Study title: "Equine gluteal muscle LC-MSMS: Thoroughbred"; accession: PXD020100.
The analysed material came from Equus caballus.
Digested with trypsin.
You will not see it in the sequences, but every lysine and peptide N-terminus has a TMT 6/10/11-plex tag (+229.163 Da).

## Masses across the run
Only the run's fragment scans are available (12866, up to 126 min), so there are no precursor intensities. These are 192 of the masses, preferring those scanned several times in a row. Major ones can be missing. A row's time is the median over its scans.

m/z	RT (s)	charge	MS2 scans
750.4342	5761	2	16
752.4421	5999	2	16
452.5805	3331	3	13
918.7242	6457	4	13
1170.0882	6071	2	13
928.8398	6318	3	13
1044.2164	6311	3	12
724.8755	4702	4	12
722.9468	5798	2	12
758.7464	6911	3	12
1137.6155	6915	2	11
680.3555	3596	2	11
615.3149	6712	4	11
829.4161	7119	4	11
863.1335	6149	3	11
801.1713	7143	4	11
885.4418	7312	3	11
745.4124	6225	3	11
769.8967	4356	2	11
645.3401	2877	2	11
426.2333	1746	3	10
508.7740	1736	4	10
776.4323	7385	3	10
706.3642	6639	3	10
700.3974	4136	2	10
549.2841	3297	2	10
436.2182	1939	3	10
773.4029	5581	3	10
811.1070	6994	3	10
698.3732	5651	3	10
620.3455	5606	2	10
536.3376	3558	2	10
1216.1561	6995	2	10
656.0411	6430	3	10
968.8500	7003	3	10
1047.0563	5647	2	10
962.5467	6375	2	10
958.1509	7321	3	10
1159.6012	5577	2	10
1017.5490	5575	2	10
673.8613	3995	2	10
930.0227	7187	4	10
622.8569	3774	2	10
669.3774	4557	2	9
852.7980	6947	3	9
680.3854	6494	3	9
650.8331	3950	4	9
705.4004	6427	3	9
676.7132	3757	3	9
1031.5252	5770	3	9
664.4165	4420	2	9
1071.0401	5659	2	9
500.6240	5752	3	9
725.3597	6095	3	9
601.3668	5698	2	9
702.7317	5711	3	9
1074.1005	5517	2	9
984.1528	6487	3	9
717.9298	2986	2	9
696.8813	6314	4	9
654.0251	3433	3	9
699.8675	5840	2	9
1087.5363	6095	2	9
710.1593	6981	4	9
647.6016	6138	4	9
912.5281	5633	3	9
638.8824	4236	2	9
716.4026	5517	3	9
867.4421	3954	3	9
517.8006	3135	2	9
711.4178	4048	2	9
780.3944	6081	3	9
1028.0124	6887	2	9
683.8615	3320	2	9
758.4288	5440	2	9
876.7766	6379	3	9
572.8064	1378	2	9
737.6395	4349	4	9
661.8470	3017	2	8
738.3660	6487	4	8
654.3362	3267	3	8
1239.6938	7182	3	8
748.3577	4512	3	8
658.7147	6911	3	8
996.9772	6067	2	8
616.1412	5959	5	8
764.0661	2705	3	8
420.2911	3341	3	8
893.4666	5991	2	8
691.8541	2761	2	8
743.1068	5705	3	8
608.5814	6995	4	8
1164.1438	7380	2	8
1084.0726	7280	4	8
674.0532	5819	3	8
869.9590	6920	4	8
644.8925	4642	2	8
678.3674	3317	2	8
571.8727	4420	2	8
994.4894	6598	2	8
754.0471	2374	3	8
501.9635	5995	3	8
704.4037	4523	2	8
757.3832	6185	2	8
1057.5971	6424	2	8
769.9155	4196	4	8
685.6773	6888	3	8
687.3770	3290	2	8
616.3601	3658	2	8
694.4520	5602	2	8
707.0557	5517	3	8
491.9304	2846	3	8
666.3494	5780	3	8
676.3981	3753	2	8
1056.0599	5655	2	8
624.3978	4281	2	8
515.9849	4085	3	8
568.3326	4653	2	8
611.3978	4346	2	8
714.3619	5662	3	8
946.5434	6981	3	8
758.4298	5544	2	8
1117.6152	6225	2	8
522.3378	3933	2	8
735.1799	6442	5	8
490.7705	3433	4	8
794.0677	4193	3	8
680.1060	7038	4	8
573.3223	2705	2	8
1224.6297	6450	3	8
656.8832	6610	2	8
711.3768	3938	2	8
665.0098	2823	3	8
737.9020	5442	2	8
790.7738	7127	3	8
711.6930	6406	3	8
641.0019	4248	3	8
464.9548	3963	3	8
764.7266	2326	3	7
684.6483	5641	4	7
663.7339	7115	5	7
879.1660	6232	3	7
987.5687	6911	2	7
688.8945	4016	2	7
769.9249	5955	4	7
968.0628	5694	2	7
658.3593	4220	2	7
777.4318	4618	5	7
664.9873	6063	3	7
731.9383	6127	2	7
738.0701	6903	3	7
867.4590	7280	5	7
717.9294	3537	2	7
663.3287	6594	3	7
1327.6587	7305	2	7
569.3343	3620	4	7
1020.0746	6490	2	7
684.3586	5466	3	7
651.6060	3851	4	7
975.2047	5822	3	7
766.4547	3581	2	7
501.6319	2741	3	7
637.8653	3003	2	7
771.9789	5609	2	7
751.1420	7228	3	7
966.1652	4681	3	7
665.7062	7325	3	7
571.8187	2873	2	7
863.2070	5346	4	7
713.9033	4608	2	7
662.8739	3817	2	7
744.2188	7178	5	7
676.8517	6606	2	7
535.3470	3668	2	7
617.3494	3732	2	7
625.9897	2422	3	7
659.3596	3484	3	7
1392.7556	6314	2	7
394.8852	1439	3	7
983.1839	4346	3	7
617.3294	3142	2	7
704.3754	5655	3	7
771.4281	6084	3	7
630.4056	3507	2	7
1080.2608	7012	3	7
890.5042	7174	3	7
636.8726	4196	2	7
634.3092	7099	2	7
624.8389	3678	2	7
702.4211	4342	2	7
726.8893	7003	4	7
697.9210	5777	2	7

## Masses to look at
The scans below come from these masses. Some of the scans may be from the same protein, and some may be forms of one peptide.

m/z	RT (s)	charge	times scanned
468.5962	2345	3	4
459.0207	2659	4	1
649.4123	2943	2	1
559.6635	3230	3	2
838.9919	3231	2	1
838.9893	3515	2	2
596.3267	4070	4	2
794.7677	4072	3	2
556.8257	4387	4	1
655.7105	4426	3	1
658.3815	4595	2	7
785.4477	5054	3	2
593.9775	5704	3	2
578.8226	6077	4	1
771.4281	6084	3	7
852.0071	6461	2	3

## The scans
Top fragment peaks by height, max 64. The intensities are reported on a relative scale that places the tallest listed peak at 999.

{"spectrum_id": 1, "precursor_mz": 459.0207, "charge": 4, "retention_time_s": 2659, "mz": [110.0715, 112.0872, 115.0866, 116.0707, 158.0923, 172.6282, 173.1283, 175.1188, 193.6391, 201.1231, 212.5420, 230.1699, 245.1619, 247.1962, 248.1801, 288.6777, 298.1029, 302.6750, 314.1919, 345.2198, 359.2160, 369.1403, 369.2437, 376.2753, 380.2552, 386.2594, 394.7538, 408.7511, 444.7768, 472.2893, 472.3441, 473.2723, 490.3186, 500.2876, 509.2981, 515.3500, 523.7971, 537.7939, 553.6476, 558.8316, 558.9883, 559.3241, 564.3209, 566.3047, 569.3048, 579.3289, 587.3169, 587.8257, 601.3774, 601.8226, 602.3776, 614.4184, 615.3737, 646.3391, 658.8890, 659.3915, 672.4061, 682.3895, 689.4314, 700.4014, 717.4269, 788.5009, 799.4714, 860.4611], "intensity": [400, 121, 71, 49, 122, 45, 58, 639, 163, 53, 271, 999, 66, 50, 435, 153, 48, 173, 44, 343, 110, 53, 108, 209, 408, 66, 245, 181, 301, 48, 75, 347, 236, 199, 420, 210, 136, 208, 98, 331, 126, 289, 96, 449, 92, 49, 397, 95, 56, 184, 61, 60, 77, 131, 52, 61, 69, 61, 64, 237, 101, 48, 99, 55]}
Proposed sequence: RMSLVEEGAVKR 0.99
Source protein: Alpha-1,4 glucan phosphorylase (PYGM, B9A9U9)
Peak identities:
230.17	whole tag
175.12	y1
566.30	b8^2
509.30	y7^2
380.26	y5^2
587.32	b3-NH3
473.27	b6^2
558.83	y8^2
444.78	y6^2
700.40	b4-NH3
515.35	y2-NH3
537.79	b7^2
500.29	b2-NH3
601.82	b9^2
408.75	b5^2
302.68	b3^2
193.64	b1^2
158.09	y1-NH3
112.09	R-NH3 immonium
359.22	b4^2
717.43	b4
799.47	b5-NH3
615.37	y9^2
689.43	a4
659.39	y10^2 iso1
614.42	y3-NH3
173.13	internal SL-CO
201.12	internal SL
658.89	y10^2

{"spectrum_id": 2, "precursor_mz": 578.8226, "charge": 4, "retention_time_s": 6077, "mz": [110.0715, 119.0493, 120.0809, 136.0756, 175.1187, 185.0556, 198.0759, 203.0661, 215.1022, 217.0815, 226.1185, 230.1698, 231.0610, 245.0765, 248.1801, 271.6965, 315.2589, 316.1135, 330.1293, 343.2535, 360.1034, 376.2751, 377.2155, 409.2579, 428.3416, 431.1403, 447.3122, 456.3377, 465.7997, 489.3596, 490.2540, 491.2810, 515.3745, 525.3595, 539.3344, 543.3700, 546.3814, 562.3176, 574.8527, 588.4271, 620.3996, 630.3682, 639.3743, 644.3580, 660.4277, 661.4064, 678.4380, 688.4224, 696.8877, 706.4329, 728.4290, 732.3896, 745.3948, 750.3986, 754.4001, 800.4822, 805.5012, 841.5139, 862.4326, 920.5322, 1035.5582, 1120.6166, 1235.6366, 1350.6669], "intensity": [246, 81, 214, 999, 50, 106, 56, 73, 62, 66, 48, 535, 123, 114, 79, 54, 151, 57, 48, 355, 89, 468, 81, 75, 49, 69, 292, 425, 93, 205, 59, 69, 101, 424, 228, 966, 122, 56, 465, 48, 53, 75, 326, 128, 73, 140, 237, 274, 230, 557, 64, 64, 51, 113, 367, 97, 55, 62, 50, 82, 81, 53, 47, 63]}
Proposed sequence: LLSYVDDEAFIRDVAK 0.99
Source protein: Alpha-1,4 glucan phosphorylase (PYGM, B9A9U9)
Peak identities:
136.08	Y immonium
543.37	b3
706.43	b4
230.17	whole tag
376.28	y1
574.85	y8^2
456.34	b2
525.36	b3-H2O
754.40	y11^2
343.25	b1
639.37	y9^2
447.31	y2
688.42	b4-H2O
678.44	a4
696.89	y10^2
539.33	y7^2
120.08	F immonium
315.26	a1
661.41	y4
231.06	internal DD
546.38	y3
245.08	internal DE
515.37	a3
800.48	y5-NH3
465.80	y6^2
360.10	internal DDE
920.53	b6
1035.56	b7
409.26	y5^2
630.37	y9-H2O^2
203.07	internal DD-CO
431.14	internal DDEA
217.08	internal DE-CO
215.10	internal VD
316.11	internal DEA
805.50	b5
745.39	y11-H2O^2
428.34	a2
330.13	internal VDD
1235.64	b9

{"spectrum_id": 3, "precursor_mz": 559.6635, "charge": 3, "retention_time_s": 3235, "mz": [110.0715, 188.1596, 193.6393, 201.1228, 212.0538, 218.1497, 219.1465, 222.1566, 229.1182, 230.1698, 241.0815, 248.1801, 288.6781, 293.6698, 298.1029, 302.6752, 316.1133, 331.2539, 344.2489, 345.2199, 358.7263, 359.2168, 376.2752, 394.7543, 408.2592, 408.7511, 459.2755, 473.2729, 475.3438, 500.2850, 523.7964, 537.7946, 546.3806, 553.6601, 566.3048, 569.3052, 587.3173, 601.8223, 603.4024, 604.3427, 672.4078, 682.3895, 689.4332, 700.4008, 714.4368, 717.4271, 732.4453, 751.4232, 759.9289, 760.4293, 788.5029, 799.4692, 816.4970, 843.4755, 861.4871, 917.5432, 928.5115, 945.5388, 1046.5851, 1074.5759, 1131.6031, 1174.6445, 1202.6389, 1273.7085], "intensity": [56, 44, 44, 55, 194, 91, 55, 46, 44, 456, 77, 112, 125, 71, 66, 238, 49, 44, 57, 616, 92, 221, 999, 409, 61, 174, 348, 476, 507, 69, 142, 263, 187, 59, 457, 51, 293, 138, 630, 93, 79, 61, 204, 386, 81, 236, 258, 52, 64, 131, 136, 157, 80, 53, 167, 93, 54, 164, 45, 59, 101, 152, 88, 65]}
Compared with scan 1, this peptide measures about 156.09 Da lighter. Shared peaks include scan 1's b3^2, b4, b4^2, b5^2, b6^2, b7^2, b8^2 and b9^2.
Proposed sequence: RMSLVEEGAVK 0.99
Source protein: Alpha-1,4 glucan phosphorylase (PYGM, B9A9U9)
Peak identities:
376.28	y1
603.40	y4
475.34	y2
473.27	b6^2
566.30	b8^2
230.17	whole tag
700.40	b4-NH3
587.32	b3-NH3
537.79	b7^2
732.45	y5
302.68	b3^2
717.43	b4
359.22	b4^2
689.43	a4
546.38	y3
408.75	b5^2
861.49	y6
945.54	b6
799.47	b5-NH3
1174.64	a9
601.82	b9^2
788.50	a5
1131.60	b8
604.34	b3
917.54	a6
1202.64	b9
714.44	y5-H2O
816.50	b5
293.67	b3-H2O^2
500.29	b2-NH3
298.10	internal EEG-H2O
1273.71	y10-H2O
553.66	parent-H2O^3
1074.58	b7
201.12	internal SL
928.51	b6-NH3
843.48	y6-H2O
316.11	internal EEG
1046.59	a7
193.64	b1^2
229.12	internal VE

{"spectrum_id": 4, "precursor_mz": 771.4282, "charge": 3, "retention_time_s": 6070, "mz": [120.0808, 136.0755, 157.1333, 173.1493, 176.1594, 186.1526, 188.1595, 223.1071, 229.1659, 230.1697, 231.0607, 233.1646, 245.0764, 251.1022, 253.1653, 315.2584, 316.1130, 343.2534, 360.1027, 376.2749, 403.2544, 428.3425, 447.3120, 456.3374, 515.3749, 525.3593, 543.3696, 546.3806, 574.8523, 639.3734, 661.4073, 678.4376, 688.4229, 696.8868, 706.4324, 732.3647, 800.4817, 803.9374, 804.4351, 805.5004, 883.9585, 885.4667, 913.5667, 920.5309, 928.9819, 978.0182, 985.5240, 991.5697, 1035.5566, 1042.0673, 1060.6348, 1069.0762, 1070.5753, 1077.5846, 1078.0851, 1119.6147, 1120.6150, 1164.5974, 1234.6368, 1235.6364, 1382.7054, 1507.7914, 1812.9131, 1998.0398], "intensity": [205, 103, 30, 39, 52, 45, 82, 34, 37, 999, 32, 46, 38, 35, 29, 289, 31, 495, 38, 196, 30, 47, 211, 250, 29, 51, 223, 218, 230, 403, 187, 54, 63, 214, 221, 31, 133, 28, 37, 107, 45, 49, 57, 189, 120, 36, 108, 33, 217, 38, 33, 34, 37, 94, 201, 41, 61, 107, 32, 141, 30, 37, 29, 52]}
The same neutral mass as scan 2, in a different charge state and at about the same time. Recurring here: that scan's b9, y1, y2, y3, y4, y8^2, y9^2 and y10^2.
Proposed sequence: LLSYVDDEAFIRDVAK 0.99
Source protein: Alpha-1,4 glucan phosphorylase (PYGM, B9A9U9)
Peak identities:
230.17	whole tag
343.25	b1
639.37	y9^2
315.26	a1
456.34	b2
574.85	y8^2
543.37	b3
706.43	b4
546.38	y3
1035.56	b7
696.89	y10^2
447.31	y2
120.08	F immonium
376.27	y1
920.53	b6
661.41	y4
1235.64	b9
800.48	y5-NH3
928.98	y14^2
985.52	y15^2
805.50	b5
1164.60	b8
136.08	Y immonium
688.42	b4-H2O
913.57	y6-NH3
678.44	a4
525.36	b3-H2O
885.47	y13^2
428.34	a2
883.96	b13^2
360.10	internal DDE
245.08	internal DE
804.44	y12^2 iso1
1507.79	y11
251.10	internal SY
223.11	internal SY-CO
1060.63	y7-NH3
231.06	internal DD
316.11	internal DEA
1382.71	b10
515.37	a3
803.94	y12^2

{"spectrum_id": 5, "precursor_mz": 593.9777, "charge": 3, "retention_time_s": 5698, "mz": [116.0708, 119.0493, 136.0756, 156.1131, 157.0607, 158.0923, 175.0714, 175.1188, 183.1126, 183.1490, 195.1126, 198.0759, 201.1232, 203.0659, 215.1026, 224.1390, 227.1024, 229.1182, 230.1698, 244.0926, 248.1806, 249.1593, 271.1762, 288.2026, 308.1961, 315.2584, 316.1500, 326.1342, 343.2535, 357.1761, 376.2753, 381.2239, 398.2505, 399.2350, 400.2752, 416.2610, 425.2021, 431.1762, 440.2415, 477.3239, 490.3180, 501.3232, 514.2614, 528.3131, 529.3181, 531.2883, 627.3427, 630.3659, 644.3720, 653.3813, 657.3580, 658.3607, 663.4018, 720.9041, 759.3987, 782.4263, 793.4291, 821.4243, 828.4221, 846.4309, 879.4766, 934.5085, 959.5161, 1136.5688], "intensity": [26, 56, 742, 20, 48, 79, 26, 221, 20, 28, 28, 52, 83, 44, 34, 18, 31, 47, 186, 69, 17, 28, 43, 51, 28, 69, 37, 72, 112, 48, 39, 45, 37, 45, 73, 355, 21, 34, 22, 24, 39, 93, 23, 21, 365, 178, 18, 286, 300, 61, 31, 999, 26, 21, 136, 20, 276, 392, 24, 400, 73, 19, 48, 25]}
Proposed sequence: IGEEYISDLDQLR 0.99
Source protein: Alpha-1,4 glucan phosphorylase (PYGM, B9A9U9)
Peak identities:
658.36	b4
136.08	Y immonium
846.43	y7
821.42	b5
529.32	b3
416.26	y3
644.37	y5
630.37	a4
793.43	a5
175.12	y1
230.17	whole tag
531.29	y4
759.40	y6
343.25	b1
501.32	a3
201.12	internal IS
158.09	y1-NH3
400.28	b2
244.09	internal DQ
315.26	a1
288.20	y2
959.52	y8
357.18	internal LDQ
229.12	internal DL
399.24	y3-NH3
203.07	internal SD
271.18	y2-NH3
398.25	y3-H2O
316.15	internal ISD
431.18	internal SDLD
175.07	internal SD-CO
1136.57	b8
828.42	y7-H2O
514.26	y4-NH3
183.11	internal IS-H2O
934.51	b6
627.34	y5-NH3

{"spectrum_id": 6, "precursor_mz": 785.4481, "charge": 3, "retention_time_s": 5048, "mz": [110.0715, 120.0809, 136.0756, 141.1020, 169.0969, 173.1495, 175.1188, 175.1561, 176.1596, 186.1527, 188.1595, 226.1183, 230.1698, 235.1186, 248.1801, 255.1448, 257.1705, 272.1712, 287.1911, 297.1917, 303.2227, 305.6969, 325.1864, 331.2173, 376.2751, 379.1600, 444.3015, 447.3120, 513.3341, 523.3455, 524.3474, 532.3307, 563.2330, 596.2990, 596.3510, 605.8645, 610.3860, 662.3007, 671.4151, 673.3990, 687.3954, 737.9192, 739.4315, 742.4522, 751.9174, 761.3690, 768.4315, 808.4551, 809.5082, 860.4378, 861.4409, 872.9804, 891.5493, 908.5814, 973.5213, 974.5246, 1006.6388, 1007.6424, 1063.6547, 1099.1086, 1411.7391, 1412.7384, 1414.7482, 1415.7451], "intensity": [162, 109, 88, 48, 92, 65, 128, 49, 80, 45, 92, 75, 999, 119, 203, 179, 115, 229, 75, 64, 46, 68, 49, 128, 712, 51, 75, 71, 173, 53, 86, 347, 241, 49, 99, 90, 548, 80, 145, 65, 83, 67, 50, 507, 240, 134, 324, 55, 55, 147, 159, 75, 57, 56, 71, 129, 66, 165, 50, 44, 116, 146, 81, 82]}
Proposed sequence: TIFKDFYELEPHK 0.99
Source protein: Alpha-1,4 glucan phosphorylase (PYGM, B9A9U9)
Peak identities:
230.17	whole tag
376.28	y1
610.39	y3
532.33	b5^2
751.92	b8^2
513.33	y2
110.07	H immonium
331.22	b1
257.17	y2^2
120.08	F immonium
605.86	b6^2
136.08	Y immonium
687.40	b7^2
444.30	b2
872.98	b10^2
305.70	y3^2
808.46	b9^2
739.43	y4
1063.65	b5
303.22	a1

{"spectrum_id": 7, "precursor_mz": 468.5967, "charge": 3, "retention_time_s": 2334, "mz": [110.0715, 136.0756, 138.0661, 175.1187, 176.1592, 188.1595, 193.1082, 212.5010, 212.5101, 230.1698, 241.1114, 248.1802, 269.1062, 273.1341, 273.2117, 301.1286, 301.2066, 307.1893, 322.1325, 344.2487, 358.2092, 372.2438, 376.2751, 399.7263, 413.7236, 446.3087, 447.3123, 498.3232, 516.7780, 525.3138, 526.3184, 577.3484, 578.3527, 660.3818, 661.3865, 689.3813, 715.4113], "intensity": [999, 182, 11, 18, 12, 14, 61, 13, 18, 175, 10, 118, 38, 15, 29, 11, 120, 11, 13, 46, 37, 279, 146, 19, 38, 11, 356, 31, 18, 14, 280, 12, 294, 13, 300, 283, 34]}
Proposed sequence: AAPGYHMAK 0.99
Source protein: Alpha-1,4 glucan phosphorylase (PYGM, B9A9U9)
Peak identities:
110.07	H immonium
447.31	y2
661.39	a5
578.35	y3
689.38	b5
526.32	b4
372.24	b2
136.08	Y immonium
230.17	whole tag
376.28	y1
301.21	b1
344.25	a2
413.72	b6^2
269.11	internal HM
358.21	y4^2
715.41	y4
498.32	a4
273.21	a1
516.78	y7^2
273.13	internal YH-CO
301.13	internal YH
241.11	internal HM-CO

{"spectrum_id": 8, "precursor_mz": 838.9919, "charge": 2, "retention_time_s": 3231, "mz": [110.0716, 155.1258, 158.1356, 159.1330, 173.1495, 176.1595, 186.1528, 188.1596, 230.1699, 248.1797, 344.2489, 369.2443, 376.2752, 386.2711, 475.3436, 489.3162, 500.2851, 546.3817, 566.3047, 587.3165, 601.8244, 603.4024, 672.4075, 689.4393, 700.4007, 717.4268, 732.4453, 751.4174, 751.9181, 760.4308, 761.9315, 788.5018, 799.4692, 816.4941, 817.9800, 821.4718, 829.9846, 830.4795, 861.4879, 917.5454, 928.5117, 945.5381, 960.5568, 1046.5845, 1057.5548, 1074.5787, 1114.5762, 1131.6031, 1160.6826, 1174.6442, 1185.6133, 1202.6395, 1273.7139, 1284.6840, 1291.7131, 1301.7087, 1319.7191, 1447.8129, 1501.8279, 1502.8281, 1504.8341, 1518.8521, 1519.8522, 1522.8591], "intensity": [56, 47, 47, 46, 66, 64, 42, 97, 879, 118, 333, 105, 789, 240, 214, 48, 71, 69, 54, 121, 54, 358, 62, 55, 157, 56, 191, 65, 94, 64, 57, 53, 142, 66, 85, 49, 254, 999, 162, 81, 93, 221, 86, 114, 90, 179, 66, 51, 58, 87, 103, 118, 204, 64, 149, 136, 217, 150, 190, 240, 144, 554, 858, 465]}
The same neutral mass as scan 3, at another charge and at about the same time. Shared peaks include scan 3's b9, b9^2, y1, y2, y3, y4, y5 and y6.
Proposed sequence: RMSLVEEGAVK 0.99
Source protein: Alpha-1,4 glucan phosphorylase (PYGM, B9A9U9)
Peak identities:
830.48	parent-NH3^2
230.17	whole tag
376.28	y1
603.40	y4
829.98	parent-H2O^2
386.27	b1
945.54	b6
475.34	y2
1273.71	a10
732.45	y5
1074.58	b7
861.49	y6
700.40	b4-NH3
1291.71	y10
799.47	b5-NH3
1301.71	b10
587.32	b3-NH3
1202.64	b9
1046.58	a7
1185.61	b9-NH3
928.51	b6-NH3
1057.55	b7-NH3
1174.64	a9
960.56	y7
917.55	a6
500.29	b2-NH3
546.38	y3
1114.58	b8-NH3
816.49	b5
1284.68	b10-NH3
1160.68	y9
717.43	b4
601.82	b9^2
566.30	b8^2
788.50	a5
1131.60	b8
489.32	a2

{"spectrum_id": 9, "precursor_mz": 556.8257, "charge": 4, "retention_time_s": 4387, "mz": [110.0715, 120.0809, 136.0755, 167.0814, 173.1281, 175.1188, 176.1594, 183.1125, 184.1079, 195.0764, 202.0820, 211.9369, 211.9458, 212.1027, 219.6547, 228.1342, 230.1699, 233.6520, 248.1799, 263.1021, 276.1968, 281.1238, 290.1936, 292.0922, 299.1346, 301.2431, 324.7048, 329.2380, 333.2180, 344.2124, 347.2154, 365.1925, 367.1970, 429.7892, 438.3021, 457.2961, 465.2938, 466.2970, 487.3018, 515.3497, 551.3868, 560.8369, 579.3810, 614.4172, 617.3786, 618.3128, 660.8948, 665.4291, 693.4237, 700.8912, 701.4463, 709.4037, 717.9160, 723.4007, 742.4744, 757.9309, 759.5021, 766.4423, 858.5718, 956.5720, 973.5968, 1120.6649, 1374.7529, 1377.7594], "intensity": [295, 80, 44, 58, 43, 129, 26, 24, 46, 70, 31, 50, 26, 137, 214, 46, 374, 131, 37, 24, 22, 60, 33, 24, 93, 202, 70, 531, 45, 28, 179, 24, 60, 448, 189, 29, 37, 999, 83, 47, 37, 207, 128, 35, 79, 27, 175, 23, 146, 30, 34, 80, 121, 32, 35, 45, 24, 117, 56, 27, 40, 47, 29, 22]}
Proposed sequence: VHINPNSLFDVQVKR 0.99
Source protein: Alpha-1,4 glucan phosphorylase (PYGM, B9A9U9)
Peak identities:
466.30	b2
329.24	b1
429.79	y5^2
230.17	whole tag
110.07	H immonium
560.84	y7^2
301.24	a1
438.30	a2
347.22	b4^2
660.89	y9^2
693.42	b4
212.10	internal NP
233.65	b2^2
175.12	y1
579.38	b3
717.92	y10^2
766.44	y11^2
299.13	internal PNS
487.30	y6^2
120.08	F immonium
709.40	y10-NH3^2
617.38	y8^2
281.12	internal PNS-H2O
858.57	y5
515.35	y2-NH3
1120.66	y7
184.11	internal NP-CO
228.13	internal IN
757.93	y11-NH3^2
973.60	y6
551.39	a3
742.47	y4-NH3
614.42	y3-NH3
290.19	b3^2
202.08	internal NS
956.57	y6-NH3
759.50	y4
263.10	internal FD
365.19	internal HIN
665.43	a4

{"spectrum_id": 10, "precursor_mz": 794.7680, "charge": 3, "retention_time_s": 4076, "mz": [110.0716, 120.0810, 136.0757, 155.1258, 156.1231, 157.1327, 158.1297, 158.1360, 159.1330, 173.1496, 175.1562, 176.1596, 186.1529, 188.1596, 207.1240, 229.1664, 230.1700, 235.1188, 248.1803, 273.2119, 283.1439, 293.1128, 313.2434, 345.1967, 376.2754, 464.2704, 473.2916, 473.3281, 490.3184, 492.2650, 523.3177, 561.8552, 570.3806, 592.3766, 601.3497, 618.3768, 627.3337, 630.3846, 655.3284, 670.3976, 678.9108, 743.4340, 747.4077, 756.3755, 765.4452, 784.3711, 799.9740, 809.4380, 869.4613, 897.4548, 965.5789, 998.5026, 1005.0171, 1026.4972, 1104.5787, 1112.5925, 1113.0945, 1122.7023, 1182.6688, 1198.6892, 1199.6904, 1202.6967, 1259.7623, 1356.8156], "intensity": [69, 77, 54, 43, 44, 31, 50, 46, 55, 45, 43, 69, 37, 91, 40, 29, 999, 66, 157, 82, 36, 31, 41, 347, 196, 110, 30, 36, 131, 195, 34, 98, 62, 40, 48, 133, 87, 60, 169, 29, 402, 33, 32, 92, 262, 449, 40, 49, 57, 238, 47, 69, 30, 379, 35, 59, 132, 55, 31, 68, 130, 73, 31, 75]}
Proposed sequence: DFYELEPHKFQNK 0.99
Source protein: Alpha-1,4 glucan phosphorylase (PYGM, B9A9U9)
Peak identities:
230.17	whole tag
784.37	b4
678.91	y7^2
1026.50	b6
345.20	b1
765.45	y4
897.45	b5
376.28	y1
492.27	b2
655.33	b3
618.38	y3
490.32	y2
464.27	a2
561.86	y5^2
756.38	a4
627.33	a3
120.08	F immonium
1356.82	y7
998.50	a6
110.07	H immonium
235.12	internal PH
630.38	y6^2
869.46	a5
1122.70	y5
136.08	Y immonium
809.44	b9^2
601.35	y3-NH3
592.38	internal PHK
799.97	y9^2
207.12	internal PH-CO
743.43	y8^2
293.11	internal YE
1259.76	y6
473.29	y2-NH3
670.40	y7-NH3^2

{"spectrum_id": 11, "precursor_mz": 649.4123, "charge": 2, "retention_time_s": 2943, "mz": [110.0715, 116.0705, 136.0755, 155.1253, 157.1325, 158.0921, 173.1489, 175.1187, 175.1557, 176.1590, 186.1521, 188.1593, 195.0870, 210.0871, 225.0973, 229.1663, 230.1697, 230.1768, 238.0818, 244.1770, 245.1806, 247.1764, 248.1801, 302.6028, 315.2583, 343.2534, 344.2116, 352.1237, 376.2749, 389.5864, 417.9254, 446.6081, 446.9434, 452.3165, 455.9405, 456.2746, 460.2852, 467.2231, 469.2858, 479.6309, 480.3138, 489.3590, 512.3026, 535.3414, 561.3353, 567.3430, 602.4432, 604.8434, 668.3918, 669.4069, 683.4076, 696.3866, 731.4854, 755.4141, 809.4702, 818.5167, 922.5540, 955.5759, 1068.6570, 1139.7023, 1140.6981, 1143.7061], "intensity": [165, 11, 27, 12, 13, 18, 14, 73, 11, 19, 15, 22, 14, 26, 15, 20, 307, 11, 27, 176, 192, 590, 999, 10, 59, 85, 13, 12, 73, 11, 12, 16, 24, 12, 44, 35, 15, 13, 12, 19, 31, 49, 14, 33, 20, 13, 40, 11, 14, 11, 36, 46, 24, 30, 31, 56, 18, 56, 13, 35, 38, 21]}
Proposed sequence: IHSEILK 0.99
Source protein: Alpha-1,4 glucan phosphorylase (PYGM, B9A9U9)
Peak identities:
230.17	whole tag
110.07	H immonium
343.25	b1
376.27	y1
315.26	a1
955.58	y6
818.52	y5
489.36	y2
696.39	b4
602.44	y3
480.31	b2
809.47	b5
731.49	y4
922.55	b6
668.39	a4
567.34	b3
452.32	a2
469.29	y6-H2O^2

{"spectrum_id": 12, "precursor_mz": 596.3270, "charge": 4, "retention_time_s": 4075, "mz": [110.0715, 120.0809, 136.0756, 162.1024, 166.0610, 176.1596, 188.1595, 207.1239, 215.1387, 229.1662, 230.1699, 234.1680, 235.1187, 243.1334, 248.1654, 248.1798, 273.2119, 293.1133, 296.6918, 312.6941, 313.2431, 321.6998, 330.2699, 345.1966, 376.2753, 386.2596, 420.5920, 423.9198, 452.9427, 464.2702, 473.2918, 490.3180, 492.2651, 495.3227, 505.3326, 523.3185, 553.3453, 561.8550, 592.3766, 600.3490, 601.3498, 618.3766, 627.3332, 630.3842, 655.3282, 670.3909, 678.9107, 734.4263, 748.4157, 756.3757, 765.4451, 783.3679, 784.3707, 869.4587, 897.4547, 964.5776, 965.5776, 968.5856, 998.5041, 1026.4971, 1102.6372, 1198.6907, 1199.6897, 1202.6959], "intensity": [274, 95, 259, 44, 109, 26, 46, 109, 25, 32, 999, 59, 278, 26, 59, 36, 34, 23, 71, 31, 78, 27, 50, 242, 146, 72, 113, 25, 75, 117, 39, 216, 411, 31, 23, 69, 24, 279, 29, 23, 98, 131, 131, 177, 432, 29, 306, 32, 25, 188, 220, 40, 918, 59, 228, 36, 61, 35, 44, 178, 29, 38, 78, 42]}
Same neutral mass as scan 10, at another charge and at about the same time. The peaks in common include scan 10's b6, y1, y2, y3, y4, y5^2, y6^2 and y7^2.
Proposed sequence: DFYELEPHKFQNK 0.99
Source protein: Alpha-1,4 glucan phosphorylase (PYGM, B9A9U9)
Peak identities:
230.17	whole tag
784.37	b4
655.33	b3
492.27	b2
678.91	y7^2
561.86	y5^2
235.12	internal PH
110.07	H immonium
136.08	Y immonium
345.20	b1
897.45	b5
765.45	y4
490.32	y2
756.38	a4
1026.50	b6
630.38	y6^2
376.28	y1
618.38	y3
627.33	a3
464.27	a2
420.59	y6^3
207.12	internal PH-CO
601.35	y3-NH3
120.08	F immonium
452.94	y7^3
869.46	a5
998.50	a6
473.29	y2-NH3
734.43	y8-H2O^2
495.32	internal HK
670.39	y7-NH3^2
592.38	internal PHK
243.13	internal EL
748.42	y4-NH3
215.14	internal EL-CO
553.35	y5-NH3^2
293.11	internal YE
505.33	internal KF

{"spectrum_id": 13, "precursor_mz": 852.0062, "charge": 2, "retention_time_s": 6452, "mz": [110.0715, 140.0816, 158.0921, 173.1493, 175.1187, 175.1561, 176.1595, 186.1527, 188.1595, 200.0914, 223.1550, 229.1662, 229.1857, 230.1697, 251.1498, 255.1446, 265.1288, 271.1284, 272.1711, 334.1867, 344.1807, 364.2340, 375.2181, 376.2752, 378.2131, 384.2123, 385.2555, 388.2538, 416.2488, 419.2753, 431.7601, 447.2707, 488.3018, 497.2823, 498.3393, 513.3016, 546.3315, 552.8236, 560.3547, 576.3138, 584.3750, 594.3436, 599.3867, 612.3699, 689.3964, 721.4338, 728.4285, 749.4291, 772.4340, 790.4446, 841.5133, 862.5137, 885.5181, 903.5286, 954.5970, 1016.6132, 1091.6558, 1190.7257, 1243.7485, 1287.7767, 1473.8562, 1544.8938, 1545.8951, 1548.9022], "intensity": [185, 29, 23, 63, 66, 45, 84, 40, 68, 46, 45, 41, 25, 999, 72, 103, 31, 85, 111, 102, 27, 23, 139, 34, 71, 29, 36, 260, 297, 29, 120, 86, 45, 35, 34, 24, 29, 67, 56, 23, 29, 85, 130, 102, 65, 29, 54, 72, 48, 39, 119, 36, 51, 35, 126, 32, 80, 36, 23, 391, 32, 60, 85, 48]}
Proposed sequence: WPVHLLETLLPR 0.50; else WPVHLIETLLPR 0.50
The I/L forms fit the peaks equally well.
Source protein: Alpha-1,4 glucan phosphorylase (PYGM, B9A9U9)
Peak identities under the best match:
230.17	whole tag
1287.78	y11
416.25	b1
388.25	a1
110.07	H immonium
599.39	y5
954.60	y8
841.51	y7
272.17	y2
255.14	y2-NH3
334.19	internal PVH
612.37	b3
447.27	internal PVHL
594.34	b8-H2O^2
1091.66	y9
251.15	internal HL
749.43	b4
552.82	b7^2
175.12	y1
689.40	internal PVHLLE
560.35	internal PVHLL
728.43	y6
223.16	internal HL-CO
488.30	b6^2
862.51	b5
1190.73	y10
385.26	y3
498.34	y4
721.43	a4
584.38	a3
546.33	y9^2
344.18	internal LET
513.30	b2
158.09	y1-NH3
364.23	internal HLL

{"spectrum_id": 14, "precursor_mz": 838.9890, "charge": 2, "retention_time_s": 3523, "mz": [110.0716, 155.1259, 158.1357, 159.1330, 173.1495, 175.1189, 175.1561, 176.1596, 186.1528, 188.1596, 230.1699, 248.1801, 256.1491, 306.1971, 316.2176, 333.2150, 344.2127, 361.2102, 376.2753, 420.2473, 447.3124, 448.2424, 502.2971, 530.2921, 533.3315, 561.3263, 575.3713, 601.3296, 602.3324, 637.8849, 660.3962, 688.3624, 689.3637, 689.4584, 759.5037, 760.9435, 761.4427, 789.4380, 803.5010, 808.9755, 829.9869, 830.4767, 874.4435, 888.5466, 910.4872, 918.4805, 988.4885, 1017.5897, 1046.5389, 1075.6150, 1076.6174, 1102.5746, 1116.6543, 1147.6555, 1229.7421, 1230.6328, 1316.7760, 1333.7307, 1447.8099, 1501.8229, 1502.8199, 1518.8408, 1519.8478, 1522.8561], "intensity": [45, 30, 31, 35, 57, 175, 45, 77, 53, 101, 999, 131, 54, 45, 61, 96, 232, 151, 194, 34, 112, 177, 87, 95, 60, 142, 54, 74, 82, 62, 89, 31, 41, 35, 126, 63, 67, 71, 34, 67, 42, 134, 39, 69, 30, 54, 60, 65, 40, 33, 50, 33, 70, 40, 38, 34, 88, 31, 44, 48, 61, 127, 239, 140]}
Proposed sequence: MSLVEEGAVKR 0.99
Source protein: Alpha-1,4 glucan phosphorylase (PYGM, B9A9U9)
Peak identities:
230.17	whole tag
448.24	b2
175.12	y1
361.21	b1
561.33	b3
830.48	parent-NH3^2
759.50	y5
333.22	a1
660.40	b4
1316.78	y10
789.44	b5
1116.65	y8
888.55	y6
761.44	a5
1017.59	y7
533.33	a3
918.48	b6
829.99	parent-H2O^2
1046.54	b8
1229.74	y9
420.25	a2

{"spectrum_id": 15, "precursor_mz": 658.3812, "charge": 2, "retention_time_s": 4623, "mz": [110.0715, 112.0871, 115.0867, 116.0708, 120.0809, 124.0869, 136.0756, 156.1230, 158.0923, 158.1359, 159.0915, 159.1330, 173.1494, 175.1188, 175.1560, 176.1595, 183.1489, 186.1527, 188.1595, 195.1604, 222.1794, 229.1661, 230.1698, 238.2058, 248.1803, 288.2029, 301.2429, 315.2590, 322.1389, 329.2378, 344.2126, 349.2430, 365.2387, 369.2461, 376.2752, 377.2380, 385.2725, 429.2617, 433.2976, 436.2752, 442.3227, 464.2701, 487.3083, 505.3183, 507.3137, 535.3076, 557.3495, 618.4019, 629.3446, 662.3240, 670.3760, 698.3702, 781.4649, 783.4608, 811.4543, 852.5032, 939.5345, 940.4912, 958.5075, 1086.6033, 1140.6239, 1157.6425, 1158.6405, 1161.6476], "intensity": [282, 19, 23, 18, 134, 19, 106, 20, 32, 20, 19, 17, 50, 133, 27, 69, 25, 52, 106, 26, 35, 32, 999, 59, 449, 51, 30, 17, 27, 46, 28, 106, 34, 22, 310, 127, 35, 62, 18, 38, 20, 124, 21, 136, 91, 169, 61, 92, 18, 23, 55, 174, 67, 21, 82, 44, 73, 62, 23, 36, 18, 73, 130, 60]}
Proposed sequence: FSAYLEK 0.99
Source protein: Alpha-1,4 glucan phosphorylase (PYGM, B9A9U9)
Peak identities:
230.17	whole tag
376.28	y1
698.37	b4
535.31	b3
505.32	y2
120.08	F immonium
377.24	b1
464.27	b2
349.24	a1
136.08	Y immonium
618.40	y3
507.31	a3
811.45	b5
939.53	y6
781.46	y4
940.49	b6
670.38	a4
852.50	y5
436.28	a2
322.14	internal SAY
487.31	y2-H2O
783.46	a5

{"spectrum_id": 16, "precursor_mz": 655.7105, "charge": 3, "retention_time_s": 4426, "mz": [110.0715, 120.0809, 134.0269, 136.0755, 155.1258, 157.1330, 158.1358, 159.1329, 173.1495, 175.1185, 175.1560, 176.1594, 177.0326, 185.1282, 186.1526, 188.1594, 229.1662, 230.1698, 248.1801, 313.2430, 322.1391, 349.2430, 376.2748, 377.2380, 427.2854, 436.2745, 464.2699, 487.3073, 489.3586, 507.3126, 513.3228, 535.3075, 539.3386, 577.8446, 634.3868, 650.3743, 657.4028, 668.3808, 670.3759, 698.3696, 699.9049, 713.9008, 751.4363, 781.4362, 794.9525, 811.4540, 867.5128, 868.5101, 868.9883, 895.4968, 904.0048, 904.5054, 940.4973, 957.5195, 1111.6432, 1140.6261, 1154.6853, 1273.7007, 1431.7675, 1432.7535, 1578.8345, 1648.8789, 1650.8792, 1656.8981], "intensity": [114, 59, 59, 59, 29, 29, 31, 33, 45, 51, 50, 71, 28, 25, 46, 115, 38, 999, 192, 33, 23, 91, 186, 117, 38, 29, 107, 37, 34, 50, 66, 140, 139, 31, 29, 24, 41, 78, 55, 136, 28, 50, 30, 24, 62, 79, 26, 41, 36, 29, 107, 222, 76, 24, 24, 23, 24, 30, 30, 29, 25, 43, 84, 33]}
Against scan 15, the neutral mass is about 649.36 Da heavier. Shared peaks include that scan's b1, b2, b3, b4, b5, b6 and y1. Shifted by that mass: that scan's y2 to 1154.69 (y5 here).
Proposed sequence: FSAYLEKEYK 0.99
Source protein: Alpha-1,4 glucan phosphorylase (PYGM, B9A9U9)
Peak identities:
230.17	whole tag
376.27	y1
535.31	b3
539.34	y2
698.37	b4
377.24	b1
464.27	b2
349.24	a1
811.45	b5
668.38	y3
940.50	b6
513.32	y4^2
794.95	y9^2
120.08	F immonium
136.08	Y immonium
670.38	a4
507.31	a3
713.90	b8^2
577.84	y5^2
751.44	y8^2
436.27	a2
634.39	y6^2
650.37	y3-H2O
1154.69	y5
322.14	internal SAY

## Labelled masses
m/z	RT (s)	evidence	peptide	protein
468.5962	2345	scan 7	AAPGYHMAK	PYGM
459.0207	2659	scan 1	RMSLVEEGAVKR	PYGM
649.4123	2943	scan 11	IHSEILK	PYGM
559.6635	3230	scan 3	RMSLVEEGAVK	PYGM
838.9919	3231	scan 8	RMSLVEEGAVK	PYGM
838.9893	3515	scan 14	MSLVEEGAVKR	PYGM
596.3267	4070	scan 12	DFYELEPHKFQNK	PYGM
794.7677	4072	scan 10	DFYELEPHKFQNK	PYGM
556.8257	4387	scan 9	VHINPNSLFDVQVKR	PYGM
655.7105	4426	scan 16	FSAYLEKEYK	PYGM
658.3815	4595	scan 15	FSAYLEK	PYGM
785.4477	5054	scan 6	TIFKDFYELEPHK	PYGM
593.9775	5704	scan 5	IGEEYISDLDQLR	PYGM
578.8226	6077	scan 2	LLSYVDDEAFIRDVAK	PYGM
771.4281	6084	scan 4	LLSYVDDEAFIRDVAK	PYGM
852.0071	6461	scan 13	WPVHLLETLLPR (I or L uncertain)	PYGM

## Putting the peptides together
- Scans 1, 2, 3, 4, 5, 6, 7, 8, 9, 10, 11, 12, 13, 14, 15 and 16: 13 peptides of Alpha-1,4 glucan phosphorylase (PYGM, B9A9U9). These scans cover residues 388-399, 428-439, 459-465, 467-483, 508-520, 522-537, 546-570 and 610-618 of its 842 residues.